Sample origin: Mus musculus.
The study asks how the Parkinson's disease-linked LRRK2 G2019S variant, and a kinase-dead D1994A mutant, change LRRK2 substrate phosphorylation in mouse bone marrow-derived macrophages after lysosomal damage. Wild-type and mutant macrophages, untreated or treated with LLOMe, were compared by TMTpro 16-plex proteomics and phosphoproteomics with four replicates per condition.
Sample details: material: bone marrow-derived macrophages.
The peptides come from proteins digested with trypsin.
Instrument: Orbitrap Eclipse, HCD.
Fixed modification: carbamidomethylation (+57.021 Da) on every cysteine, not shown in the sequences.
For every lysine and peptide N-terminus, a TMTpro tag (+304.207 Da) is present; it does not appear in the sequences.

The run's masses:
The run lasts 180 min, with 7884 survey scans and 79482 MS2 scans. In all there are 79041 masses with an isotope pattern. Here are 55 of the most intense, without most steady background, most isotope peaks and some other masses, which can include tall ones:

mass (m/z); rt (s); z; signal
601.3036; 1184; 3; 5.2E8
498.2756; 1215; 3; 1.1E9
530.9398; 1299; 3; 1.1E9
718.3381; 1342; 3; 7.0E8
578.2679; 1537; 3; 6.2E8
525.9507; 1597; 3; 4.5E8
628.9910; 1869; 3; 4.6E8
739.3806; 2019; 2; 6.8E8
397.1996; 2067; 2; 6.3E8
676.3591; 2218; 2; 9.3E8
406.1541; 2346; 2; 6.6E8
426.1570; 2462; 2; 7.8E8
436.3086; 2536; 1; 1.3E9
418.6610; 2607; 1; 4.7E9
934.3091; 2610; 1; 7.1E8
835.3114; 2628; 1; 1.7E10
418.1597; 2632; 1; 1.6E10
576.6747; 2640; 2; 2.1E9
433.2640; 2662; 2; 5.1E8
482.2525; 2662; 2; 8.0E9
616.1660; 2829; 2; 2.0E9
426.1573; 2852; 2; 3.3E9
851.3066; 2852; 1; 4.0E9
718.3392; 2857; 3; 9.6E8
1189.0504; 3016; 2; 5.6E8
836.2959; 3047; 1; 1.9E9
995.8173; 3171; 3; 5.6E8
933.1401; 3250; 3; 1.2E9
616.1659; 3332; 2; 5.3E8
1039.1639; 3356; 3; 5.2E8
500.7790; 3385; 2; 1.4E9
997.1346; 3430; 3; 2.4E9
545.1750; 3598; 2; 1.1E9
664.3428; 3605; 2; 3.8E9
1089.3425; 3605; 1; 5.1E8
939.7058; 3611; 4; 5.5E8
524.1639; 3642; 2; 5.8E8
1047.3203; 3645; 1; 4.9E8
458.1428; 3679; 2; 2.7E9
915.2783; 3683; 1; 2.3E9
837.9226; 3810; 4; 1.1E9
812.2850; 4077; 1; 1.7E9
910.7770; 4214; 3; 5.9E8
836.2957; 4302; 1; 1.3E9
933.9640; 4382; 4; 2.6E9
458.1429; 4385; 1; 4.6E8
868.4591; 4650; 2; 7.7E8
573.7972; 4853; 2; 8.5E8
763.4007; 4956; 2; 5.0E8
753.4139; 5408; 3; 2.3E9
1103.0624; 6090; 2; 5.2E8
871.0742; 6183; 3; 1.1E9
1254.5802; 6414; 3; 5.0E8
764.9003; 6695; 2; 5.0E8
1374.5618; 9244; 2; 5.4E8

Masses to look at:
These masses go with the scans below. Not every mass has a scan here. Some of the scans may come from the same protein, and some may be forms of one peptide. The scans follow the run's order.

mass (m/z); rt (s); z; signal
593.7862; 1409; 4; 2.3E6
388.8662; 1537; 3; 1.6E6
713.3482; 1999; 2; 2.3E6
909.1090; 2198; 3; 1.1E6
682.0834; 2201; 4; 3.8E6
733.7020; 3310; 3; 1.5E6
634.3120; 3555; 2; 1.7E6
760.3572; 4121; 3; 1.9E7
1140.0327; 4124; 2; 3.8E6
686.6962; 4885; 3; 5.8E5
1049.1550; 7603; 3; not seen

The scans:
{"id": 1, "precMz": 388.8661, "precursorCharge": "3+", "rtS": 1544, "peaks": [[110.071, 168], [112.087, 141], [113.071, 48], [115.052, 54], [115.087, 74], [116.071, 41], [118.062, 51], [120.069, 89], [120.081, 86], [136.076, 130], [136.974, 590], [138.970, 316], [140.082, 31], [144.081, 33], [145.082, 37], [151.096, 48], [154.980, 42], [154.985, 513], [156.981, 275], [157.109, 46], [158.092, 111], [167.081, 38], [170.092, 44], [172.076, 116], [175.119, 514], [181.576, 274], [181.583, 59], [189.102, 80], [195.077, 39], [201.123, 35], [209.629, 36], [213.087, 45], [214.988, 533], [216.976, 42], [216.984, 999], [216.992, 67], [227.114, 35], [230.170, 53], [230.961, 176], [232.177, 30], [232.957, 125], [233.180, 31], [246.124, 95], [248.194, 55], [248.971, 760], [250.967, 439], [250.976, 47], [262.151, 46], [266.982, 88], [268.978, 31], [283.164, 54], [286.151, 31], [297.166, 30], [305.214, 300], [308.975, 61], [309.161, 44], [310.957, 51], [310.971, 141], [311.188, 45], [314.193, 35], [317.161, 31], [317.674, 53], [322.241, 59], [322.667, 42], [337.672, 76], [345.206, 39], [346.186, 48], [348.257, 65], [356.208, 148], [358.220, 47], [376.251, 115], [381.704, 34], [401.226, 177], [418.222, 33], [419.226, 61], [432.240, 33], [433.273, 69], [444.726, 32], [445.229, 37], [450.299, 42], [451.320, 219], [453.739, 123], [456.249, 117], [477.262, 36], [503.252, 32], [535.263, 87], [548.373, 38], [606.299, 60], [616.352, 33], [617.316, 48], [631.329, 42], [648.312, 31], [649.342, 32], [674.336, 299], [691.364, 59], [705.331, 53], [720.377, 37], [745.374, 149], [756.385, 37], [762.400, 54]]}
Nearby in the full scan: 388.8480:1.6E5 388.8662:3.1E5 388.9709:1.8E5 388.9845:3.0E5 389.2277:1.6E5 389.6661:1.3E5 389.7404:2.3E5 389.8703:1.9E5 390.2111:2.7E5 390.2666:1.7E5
Likeliest peptide: AGS[Phospho]FSRR
Match probability: 90%
Annotated peaks:
mz,ion
112.087,immonium R-NH3
120.081,immonium F
157.109,y1-H2O
158.092,y1-NH3
175.119,y1
209.629,y3 2+
283.164,y4 2+
305.214,cleaved tag
314.193,y2-NH3
317.674,y5-H3PO4 2+
346.186,y6-H3PO4 2+
348.257,a1
356.208,precursor-H3PO4 3+
376.251,b1
401.226,y3-NH3
433.273,b2
691.364,y6-H3PO4

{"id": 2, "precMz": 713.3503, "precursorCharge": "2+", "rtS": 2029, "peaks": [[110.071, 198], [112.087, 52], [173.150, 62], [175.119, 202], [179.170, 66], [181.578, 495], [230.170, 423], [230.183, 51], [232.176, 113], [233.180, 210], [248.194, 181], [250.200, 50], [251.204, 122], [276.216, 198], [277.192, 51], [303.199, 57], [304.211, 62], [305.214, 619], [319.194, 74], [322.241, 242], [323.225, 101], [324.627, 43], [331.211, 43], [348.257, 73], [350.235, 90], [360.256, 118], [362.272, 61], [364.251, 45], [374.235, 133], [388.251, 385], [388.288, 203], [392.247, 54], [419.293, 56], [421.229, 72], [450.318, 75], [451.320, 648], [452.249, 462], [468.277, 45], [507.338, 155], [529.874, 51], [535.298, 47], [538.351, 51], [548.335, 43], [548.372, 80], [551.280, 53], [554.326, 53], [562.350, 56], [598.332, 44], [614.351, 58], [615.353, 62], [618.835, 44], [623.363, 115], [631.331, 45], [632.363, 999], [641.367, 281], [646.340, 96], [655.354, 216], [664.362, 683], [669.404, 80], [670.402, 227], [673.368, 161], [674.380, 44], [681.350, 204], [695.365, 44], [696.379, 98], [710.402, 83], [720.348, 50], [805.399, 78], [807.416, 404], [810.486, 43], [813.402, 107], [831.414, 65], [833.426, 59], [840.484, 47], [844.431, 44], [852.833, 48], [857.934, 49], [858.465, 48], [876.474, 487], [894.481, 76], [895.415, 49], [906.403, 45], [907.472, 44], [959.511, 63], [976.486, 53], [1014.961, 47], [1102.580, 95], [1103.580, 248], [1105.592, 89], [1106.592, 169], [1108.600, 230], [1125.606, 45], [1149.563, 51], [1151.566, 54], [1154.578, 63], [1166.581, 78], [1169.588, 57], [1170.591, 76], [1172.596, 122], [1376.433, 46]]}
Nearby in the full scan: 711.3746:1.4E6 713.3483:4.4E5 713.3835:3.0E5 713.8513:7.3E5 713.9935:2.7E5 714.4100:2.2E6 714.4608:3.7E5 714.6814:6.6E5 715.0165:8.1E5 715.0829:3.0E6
Likeliest peptide: M[Oxidation]PS[Phospho]SGDK
Match probability: 90%
Could also be: M[Oxidation]PSS[Phospho]GDK (5%)
Annotated peaks, assuming the first:
mz,ion
305.214,cleaved tag
451.320,y1
452.249,b1
548.335,y2-H2O
623.363,y3
664.362,precursor-H3PO4 2+
681.350,precursor-CH4SO 2+
710.402,y4
876.474,y6-H3PO4

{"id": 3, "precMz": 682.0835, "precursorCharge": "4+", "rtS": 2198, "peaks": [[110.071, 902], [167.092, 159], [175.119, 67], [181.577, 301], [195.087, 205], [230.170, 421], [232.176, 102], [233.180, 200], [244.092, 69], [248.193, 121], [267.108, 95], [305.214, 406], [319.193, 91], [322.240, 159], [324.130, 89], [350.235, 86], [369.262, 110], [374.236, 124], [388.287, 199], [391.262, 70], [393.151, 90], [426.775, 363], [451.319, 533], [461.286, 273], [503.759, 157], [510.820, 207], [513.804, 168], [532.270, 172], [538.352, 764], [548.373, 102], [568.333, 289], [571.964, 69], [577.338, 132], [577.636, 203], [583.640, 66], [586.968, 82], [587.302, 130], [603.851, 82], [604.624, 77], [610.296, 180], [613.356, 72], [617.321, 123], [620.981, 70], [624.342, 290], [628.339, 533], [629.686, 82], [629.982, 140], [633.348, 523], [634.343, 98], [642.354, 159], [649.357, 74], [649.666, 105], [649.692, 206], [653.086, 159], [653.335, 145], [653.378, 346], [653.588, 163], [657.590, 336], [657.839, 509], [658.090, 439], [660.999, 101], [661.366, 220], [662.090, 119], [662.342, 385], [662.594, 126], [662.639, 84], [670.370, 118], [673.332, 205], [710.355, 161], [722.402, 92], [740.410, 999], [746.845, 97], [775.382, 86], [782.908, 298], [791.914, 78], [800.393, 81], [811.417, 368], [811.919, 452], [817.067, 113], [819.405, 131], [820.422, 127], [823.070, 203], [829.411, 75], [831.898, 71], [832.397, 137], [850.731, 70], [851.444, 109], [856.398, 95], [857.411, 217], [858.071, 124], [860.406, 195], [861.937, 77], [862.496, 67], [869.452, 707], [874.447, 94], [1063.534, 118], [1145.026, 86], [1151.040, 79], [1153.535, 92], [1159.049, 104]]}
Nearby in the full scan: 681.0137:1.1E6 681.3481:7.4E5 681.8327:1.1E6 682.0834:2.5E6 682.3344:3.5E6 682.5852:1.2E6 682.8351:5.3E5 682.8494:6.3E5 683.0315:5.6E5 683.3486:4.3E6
Likeliest peptide: KDS[Phospho]VDADQDGHESDSK
Match probability: 99%
Annotated peaks:
mz,ion
110.071,immonium H
167.092,internal-GH-CO
195.087,internal-GH
244.092,internal-DQ
267.108,internal-HE
305.214,cleaved tag
324.130,internal-GHE
369.262,b1 2+
426.775,b2 2+
451.319,y1
461.286,b3-H3PO4 2+
503.759,y6 2+
510.820,b4-H3PO4 2+
532.270,y7 2+
538.352,y2
568.333,b5-H3PO4 2+
603.851,b6-H3PO4 2+
617.321,b5 2+
653.378,y3
657.590,precursor-H3PO4 4+
657.839,precursor-H3PO4 4+ iso1
658.090,precursor-H3PO4 4+ iso2
661.366,b7-H3PO4 2+
662.639,b12 3+
710.355,b7 2+
722.402,y4-H2O
740.410,y4
746.845,y11 2+
782.908,b9-H3PO4 2+
811.417,b10-H3PO4 2+
811.919,b10-H3PO4 2+ iso1
831.898,b9 2+
832.397,b9 2+ iso1
851.444,y5-H2O
860.406,b10 2+
869.452,y5
1063.534,y7

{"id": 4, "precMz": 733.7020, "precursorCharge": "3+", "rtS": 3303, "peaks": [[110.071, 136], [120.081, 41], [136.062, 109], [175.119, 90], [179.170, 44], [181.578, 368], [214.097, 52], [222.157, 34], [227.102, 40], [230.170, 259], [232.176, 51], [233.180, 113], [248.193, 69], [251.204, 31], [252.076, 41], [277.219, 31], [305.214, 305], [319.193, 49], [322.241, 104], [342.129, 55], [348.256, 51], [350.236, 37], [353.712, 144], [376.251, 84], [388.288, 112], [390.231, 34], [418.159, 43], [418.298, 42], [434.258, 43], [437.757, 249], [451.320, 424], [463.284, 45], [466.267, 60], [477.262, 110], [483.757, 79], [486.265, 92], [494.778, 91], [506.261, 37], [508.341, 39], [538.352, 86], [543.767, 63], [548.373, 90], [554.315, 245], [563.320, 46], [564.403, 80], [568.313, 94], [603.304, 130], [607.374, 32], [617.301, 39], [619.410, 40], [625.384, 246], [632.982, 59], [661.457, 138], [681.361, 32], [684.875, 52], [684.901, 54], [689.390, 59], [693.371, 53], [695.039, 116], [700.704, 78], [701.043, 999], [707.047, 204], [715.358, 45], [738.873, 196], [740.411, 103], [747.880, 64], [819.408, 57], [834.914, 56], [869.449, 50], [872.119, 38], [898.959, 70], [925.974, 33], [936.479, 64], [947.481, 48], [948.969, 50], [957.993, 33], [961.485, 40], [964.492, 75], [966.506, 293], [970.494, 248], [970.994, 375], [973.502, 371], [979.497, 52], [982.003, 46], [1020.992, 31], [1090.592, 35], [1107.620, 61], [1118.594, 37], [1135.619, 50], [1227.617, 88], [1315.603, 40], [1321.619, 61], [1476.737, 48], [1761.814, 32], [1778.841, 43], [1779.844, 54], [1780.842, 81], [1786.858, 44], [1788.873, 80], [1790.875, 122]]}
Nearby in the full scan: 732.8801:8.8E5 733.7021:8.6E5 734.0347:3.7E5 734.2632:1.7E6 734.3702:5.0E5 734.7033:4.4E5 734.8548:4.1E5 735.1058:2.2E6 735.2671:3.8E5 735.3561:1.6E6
Likeliest peptide: ASSRVS[Phospho]GGFPEDSSK
Match probability: 99%
Annotated peaks:
mz,ion
120.081,immonium F
305.214,cleaved tag
342.129,internal-PED
348.256,a1
353.712,b4 2+
376.251,b1
437.757,b6-H3PO4 2+
451.320,y1
463.284,b2
466.267,b7-H3PO4 2+
483.757,y6 2+
494.778,b8-H3PO4 2+
538.352,y2
543.767,b8 2+
568.313,b9-H3PO4 2+
607.374,y3-H2O
617.301,b9 2+
625.384,y3
681.361,b11-H3PO4 2+
689.390,b4-NH3
701.043,precursor-H3PO4 3+
738.873,b12-H3PO4 2+
740.411,y4
869.449,y5
966.506,y6
1135.619,b9-H3PO4
1227.617,y9
1476.737,b12-H3PO4

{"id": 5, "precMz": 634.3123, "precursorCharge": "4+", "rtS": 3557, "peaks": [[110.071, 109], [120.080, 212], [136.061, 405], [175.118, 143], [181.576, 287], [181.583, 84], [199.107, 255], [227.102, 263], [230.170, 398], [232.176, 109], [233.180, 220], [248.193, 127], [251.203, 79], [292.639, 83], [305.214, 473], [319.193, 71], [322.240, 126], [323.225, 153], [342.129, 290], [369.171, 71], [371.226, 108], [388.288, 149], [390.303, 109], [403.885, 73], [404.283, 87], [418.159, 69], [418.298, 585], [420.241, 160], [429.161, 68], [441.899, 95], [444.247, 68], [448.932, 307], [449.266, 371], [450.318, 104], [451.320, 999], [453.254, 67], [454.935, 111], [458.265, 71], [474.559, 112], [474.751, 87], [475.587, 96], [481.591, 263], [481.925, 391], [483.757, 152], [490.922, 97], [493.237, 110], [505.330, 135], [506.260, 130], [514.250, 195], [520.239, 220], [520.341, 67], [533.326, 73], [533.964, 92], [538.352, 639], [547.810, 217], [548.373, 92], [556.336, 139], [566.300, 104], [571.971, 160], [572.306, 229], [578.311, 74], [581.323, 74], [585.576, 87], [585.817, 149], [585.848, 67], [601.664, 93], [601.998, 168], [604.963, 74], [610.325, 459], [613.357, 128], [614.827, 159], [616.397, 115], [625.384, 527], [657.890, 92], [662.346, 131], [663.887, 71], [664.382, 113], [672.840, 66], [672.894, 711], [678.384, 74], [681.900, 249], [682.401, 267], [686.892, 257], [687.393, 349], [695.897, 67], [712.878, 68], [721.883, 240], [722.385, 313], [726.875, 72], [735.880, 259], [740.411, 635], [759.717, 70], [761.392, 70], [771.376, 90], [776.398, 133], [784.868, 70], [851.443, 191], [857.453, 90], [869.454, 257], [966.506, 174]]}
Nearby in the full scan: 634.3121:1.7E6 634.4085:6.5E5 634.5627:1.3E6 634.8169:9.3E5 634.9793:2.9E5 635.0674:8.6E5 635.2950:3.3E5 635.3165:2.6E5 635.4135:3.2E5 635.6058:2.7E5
Relative to scan 4, the neutral mass is about 335.14 Da heavier. Shared peaks include that scan's y1, y2, y3, y4, y5, y6 and y6 2+. Shifted by that mass, divided by the ion's charge: scan 4's b9 2+ to 784.868 (b11 2+ here).
Likeliest peptide: VRASS[Phospho]RVS[Phospho]GGFPEDSSK
Match probability: 60%
Could also be: VRAS[Phospho]SRVS[Phospho]GGFPEDSSK (20%); VRAS[Phospho]S[Phospho]RVSGGFPEDSSK (15%)
Annotated peaks, assuming the first:
mz,ion
120.080,immonium F
305.214,cleaved tag
342.129,internal-PED
404.283,b1
429.161,internal-PEDS
451.320,y1
474.559,b10 3+
474.751,y6-H2O 2+
483.757,y6 2+
520.341,y2-H2O
538.352,y2
625.384,y3
662.346,b10-H3PO4 2+
735.880,b11-H3PO4 2+
740.411,y4
784.868,b11 2+
851.443,y5-H2O
869.454,y5
966.506,y6

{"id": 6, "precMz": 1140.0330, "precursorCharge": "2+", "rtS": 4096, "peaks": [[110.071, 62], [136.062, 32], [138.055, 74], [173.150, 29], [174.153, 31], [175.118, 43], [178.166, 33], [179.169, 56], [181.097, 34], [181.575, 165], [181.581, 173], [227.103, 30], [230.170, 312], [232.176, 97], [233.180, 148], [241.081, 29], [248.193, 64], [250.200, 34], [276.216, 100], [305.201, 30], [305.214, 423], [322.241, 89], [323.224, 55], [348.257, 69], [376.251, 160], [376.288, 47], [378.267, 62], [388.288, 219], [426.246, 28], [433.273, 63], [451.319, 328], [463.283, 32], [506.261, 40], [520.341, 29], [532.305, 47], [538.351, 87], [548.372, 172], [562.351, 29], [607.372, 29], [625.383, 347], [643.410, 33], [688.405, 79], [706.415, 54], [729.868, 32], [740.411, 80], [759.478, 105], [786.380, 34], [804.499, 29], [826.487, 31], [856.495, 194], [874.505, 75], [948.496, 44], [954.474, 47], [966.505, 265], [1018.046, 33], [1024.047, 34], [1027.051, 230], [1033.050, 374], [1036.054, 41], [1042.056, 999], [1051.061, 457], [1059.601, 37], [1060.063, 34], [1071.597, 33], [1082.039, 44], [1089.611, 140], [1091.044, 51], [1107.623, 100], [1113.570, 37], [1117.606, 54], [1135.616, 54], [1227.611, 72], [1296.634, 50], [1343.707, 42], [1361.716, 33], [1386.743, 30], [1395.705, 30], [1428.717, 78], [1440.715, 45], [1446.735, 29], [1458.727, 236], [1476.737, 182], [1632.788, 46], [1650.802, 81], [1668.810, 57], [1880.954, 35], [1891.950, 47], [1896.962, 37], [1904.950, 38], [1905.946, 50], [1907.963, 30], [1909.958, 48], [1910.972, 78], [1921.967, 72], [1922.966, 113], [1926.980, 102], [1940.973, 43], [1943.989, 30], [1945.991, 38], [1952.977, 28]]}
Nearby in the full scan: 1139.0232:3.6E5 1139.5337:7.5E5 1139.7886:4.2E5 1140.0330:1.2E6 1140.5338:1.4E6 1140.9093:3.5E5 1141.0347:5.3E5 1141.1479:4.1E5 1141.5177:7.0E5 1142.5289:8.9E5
Compared with scan 4, the neutral mass is about 79.97 Da heavier. Recurring here: that scan's b1, b2, y1, y2, y3, y4, y6 and y9.
Likeliest peptide: ASS[Phospho]RVS[Phospho]GGFPEDSSK
Match probability: 95%
Could also be: AS[Phospho]SRVS[Phospho]GGFPEDSSK (5%)
Annotated peaks, assuming the first:
mz,ion
305.214,cleaved tag
348.257,a1
376.251,b1
451.319,y1
463.283,b2
520.341,y2-H2O
532.305,b3-H3PO4
538.351,y2
607.372,y3-H2O
625.383,y3
688.405,b4-H3PO4
740.411,y4
786.380,b4
948.496,y6-H2O
954.474,b6-H3PO4
966.505,y6
1091.044,precursor-H3PO4 2+
1113.570,y7
1227.611,y9
1296.634,y10-H3PO4
1395.705,y11-H3PO4

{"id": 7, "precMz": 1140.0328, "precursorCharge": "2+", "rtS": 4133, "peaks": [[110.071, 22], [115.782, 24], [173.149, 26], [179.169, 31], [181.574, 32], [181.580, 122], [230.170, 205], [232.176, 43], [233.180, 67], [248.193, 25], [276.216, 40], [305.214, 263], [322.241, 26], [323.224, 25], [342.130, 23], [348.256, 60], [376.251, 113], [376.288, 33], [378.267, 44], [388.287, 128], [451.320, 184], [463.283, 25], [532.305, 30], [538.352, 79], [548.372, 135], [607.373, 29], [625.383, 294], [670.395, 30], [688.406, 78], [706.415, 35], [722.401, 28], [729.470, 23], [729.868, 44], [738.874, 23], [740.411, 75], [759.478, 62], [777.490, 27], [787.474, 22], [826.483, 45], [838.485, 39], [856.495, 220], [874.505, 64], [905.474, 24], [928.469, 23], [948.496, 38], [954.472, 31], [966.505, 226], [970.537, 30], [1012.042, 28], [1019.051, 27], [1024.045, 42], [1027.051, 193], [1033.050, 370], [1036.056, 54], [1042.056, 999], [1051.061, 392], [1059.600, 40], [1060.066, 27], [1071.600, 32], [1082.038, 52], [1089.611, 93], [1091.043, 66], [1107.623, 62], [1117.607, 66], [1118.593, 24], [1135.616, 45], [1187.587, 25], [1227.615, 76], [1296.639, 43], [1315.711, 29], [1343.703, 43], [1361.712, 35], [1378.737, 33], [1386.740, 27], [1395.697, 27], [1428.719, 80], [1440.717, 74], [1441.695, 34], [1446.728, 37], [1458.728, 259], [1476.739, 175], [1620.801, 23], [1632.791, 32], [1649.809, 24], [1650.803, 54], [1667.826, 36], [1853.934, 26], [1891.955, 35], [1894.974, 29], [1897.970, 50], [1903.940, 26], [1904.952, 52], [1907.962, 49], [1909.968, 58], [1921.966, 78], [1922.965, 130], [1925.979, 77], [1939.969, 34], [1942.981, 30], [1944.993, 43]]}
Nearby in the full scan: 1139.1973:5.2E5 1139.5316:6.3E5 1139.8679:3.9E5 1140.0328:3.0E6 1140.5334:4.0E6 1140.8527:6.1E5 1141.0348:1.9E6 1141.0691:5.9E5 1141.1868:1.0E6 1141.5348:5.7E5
Same precursor as scan 6. Recurring here: scan 6's b1, b2, y1, y2, y3, y4, y6 and y9.
Likeliest peptide: ASS[Phospho]RVS[Phospho]GGFPEDSSK
Match probability: 85%
Could also be: ASS[Phospho]RVSGGFPEDS[Phospho]SK (5%); AS[Phospho]SRVS[Phospho]GGFPEDSSK (5%)
Annotated peaks, assuming the first:
mz,ion
305.214,cleaved tag
342.130,internal-PED
348.256,a1
376.251,b1
451.320,y1
463.283,b2
532.305,b3-H3PO4
538.352,y2
607.373,y3-H2O
625.383,y3
688.406,b4-H3PO4
722.401,y4-H2O
740.411,y4
787.474,b5-H3PO4
948.496,y6-H2O
954.472,b6-H3PO4
966.505,y6
1091.043,precursor-H3PO4 2+
1227.615,y9
1296.639,y10-H3PO4
1395.697,y11-H3PO4

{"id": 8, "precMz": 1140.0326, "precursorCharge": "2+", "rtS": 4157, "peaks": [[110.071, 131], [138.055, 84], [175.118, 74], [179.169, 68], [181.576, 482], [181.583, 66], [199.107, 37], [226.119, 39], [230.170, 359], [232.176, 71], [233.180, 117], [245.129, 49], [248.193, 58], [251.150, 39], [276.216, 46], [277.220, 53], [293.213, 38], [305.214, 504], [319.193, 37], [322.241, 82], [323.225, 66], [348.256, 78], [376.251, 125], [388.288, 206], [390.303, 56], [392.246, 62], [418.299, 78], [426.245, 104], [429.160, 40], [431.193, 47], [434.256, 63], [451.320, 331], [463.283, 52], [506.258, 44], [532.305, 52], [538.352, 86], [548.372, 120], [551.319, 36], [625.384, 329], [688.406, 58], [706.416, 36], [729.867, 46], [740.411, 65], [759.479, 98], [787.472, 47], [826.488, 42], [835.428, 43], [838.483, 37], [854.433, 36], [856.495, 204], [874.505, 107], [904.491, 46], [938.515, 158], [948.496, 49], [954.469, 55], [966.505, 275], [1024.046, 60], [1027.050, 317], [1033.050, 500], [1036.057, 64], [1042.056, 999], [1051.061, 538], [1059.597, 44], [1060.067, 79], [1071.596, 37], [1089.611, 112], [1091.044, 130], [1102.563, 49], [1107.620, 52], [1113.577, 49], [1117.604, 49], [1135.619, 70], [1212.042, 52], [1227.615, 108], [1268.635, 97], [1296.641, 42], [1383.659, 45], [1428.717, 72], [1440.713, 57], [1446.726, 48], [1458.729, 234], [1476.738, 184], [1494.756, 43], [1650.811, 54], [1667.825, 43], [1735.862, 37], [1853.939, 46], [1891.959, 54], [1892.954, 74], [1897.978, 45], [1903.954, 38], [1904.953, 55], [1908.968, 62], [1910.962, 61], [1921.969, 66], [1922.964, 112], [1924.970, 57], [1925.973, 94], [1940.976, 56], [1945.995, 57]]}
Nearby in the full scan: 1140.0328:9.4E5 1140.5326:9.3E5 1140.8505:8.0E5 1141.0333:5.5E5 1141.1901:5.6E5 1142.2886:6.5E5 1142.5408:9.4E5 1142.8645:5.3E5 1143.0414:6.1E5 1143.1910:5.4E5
Same precursor as scan 7 and at about the same time. The peaks in common include scan 7's b1, b2, y1, y2, y3, y4, y6 and y9.
Likeliest peptide: ASS[Phospho]RVS[Phospho]GGFPEDSSK
Match probability: 95%
Annotated peaks:
mz,ion
305.214,cleaved tag
348.256,a1
376.251,b1
451.320,y1
463.283,b2
532.305,b3-H3PO4
538.352,y2
625.384,y3
688.406,b4-H3PO4
740.411,y4
787.472,b5-H3PO4
948.496,y6-H2O
954.469,b6-H3PO4
966.505,y6
1091.044,precursor-H3PO4 2+
1113.577,y7
1227.615,y9
1296.641,y10-H3PO4

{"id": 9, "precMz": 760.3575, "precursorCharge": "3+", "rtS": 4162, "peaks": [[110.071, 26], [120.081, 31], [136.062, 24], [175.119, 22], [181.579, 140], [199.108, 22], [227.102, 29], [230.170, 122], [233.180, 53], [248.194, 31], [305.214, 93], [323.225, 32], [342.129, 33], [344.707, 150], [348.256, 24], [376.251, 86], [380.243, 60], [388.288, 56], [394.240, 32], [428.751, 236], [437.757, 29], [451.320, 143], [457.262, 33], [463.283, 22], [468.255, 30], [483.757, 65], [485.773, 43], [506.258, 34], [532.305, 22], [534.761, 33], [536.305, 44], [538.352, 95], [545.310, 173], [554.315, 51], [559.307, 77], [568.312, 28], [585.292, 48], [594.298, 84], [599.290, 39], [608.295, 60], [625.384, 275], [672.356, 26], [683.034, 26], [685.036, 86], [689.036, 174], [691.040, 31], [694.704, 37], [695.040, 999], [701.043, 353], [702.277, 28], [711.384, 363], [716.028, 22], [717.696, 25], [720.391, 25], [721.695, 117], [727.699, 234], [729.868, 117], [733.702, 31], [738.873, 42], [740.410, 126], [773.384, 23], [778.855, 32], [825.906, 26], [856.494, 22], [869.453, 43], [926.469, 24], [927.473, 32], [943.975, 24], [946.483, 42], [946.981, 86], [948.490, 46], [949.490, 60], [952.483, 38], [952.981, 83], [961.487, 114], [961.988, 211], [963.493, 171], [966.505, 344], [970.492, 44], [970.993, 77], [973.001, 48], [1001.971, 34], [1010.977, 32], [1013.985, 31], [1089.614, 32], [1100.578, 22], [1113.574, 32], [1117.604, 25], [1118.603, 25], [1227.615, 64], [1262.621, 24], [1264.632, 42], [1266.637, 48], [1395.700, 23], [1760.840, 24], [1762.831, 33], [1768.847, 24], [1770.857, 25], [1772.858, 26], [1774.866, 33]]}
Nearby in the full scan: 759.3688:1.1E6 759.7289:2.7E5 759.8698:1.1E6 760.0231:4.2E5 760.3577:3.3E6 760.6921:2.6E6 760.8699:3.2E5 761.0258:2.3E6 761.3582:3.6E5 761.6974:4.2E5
Same neutral mass as scan 8, in a different charge state and at about the same time. Shared peaks include scan 8's b2, y1, y2, y3, y4, y6, y7 and y9.
Likeliest peptide: ASS[Phospho]RVS[Phospho]GGFPEDSSK
Match probability: 95%
Annotated peaks:
mz,ion
120.081,immonium F
305.214,cleaved tag
342.129,internal-PED
344.707,b4-H3PO4 2+
348.256,a1
376.251,b1
394.240,b5-H3PO4 2+
451.320,y1
463.283,b2
483.757,y6 2+
532.305,b3-H3PO4
534.761,b8-H3PO4 2+
538.352,y2
608.295,b9-H3PO4 2+
625.384,y3
727.699,precursor-H3PO4 3+
740.410,y4
778.855,b12-H3PO4 2+
869.453,y5
948.490,y6-H2O
966.505,y6
1113.574,y7
1227.615,y9
1395.700,y11-H3PO4

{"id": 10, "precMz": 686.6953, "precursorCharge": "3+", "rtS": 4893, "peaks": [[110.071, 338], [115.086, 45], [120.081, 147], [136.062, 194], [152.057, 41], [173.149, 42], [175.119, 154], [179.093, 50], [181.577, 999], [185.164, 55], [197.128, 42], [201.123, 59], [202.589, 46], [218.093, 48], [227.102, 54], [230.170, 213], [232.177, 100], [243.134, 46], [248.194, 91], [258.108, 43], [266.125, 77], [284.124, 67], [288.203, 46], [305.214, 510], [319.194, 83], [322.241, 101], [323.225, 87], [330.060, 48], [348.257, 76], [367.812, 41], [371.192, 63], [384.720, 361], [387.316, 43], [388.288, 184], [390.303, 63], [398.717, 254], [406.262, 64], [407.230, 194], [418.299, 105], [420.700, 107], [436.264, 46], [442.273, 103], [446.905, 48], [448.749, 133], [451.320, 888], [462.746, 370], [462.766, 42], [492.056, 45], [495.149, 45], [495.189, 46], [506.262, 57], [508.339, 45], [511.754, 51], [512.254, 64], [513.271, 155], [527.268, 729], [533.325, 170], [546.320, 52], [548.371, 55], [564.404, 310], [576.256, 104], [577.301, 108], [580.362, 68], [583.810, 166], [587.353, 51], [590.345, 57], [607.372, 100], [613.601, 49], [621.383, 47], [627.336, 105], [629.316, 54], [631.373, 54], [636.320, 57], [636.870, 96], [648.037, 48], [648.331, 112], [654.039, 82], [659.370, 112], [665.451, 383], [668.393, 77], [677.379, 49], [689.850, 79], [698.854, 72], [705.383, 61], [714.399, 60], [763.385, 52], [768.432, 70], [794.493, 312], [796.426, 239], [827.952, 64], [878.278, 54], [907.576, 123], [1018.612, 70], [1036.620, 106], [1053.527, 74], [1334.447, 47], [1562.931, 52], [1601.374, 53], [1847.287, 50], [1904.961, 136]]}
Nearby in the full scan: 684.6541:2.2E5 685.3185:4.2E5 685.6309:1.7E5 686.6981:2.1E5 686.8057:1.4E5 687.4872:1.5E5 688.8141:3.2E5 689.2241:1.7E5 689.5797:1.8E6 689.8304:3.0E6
Likeliest peptide: LDGS[Phospho]HQELETLK
Match probability: 99%
Annotated peaks:
mz,ion
110.071,immonium H
243.134,internal-EL
258.108,internal-QE
266.125,internal-HQ
305.214,cleaved tag
371.192,internal-QEL
390.303,a1
398.717,b5-H3PO4 2+
418.299,b1
451.320,y1
462.746,b6-H3PO4 2+
527.268,b7-H3PO4 2+
533.325,b2
564.404,y2
576.256,b7 2+
583.810,b8-H3PO4 2+
590.345,b3
648.331,b9-H3PO4 2+
654.039,precursor-H3PO4 3+
659.370,b4-H3PO4
665.451,y3
698.854,b10-H3PO4 2+
714.399,y10-H3PO4 2+
763.385,y10 2+
794.493,y4
796.426,b5-H3PO4
907.576,y5
1018.612,y6-H2O
1036.620,y6
1053.527,b7-H3PO4

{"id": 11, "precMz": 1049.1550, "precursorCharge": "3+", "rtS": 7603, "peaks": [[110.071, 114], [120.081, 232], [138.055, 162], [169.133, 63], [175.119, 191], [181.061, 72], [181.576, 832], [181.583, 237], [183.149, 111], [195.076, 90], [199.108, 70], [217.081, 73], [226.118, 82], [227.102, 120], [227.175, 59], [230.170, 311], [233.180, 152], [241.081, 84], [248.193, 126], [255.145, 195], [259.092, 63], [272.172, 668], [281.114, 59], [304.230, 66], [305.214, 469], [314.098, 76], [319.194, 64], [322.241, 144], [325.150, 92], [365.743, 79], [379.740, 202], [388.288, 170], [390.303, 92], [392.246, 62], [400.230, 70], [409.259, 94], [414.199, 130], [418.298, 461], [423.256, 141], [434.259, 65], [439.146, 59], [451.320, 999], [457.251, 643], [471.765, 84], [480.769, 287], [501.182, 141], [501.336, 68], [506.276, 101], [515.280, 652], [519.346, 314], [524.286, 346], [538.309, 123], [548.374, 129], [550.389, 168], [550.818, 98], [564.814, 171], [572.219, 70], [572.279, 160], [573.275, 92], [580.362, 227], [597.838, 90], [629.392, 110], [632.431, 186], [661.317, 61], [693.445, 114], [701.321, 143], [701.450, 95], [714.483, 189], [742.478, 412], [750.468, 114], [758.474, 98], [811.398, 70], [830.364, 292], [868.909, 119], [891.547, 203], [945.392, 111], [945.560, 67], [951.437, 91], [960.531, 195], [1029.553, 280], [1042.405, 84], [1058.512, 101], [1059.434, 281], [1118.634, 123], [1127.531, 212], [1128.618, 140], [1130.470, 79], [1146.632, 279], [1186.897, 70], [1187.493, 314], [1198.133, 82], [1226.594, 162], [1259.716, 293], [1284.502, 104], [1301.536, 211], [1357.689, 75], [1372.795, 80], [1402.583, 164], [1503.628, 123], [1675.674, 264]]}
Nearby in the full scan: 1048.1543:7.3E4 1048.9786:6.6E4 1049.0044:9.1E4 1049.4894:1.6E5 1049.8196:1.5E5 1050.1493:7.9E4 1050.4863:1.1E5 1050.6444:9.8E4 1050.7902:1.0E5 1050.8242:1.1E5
Likeliest peptide: LTLS[Phospho]GSDSVILGDTTNGANDEEDGQPR
Match probability: 90%
Could also be: LTLSGS[Phospho]DSVILGDTTNGANDEEDGQPR (10%)
Annotated peaks, assuming the first:
mz,ion
175.119,y1
255.145,y2-NH3
272.172,y2
305.214,cleaved tag
390.303,a1
400.230,y3
418.298,b1
457.251,y4
501.336,b2-H2O
519.346,b2
572.279,y5
632.431,b3
701.321,y6
701.450,b4-H3PO4
758.474,b5-H3PO4
830.364,y7
945.392,y8
960.531,b7-H3PO4
1042.405,y9-NH3
1058.512,b7
1059.434,y9
1127.531,b8-H2O
1130.470,y10
1146.632,b9-H3PO4
1187.493,y11
1226.594,b9-H2O
1259.716,b10-H3PO4
1284.502,y12-NH3
1301.536,y12
1357.689,b10
1372.795,b11-H3PO4
1402.583,y13
1503.628,y14
1675.674,y16

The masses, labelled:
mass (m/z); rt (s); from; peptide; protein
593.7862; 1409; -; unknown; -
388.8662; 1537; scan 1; AGS[Phospho]FSRR; C2cd2l
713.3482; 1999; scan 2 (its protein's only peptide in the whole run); M[Oxidation]PS[Phospho]SGDK (site uncertain); Macir (rests on one peptide)
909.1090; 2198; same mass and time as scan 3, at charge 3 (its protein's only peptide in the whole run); KDS[Phospho]VDADQDGHESDSK; Ticam2 (rests on one peptide)
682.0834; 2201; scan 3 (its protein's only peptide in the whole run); KDS[Phospho]VDADQDGHESDSK; Ticam2 (rests on one peptide)
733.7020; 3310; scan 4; ASSRVS[Phospho]GGFPEDSSK; Stx7
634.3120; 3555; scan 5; VRASS[Phospho]RVS[Phospho]GGFPEDSSK (site uncertain); Stx7
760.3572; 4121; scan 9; ASS[Phospho]RVS[Phospho]GGFPEDSSK; Stx7
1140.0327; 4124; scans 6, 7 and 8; ASS[Phospho]RVS[Phospho]GGFPEDSSK; Stx7
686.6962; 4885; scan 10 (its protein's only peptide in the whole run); LDGS[Phospho]HQELETLK; Zwint (rests on one peptide)
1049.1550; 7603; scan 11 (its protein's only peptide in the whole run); LTLS[Phospho]GSDSVILGDTTNGANDEEDGQPR (site uncertain); Serinc3 (rests on one peptide)

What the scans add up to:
- Scans 4, 5, 6, 7, 8 and 9: 2 peptides of Syntaxin-7 (Stx7, O70439). These scans cover residues 122-138 of its 261 residues.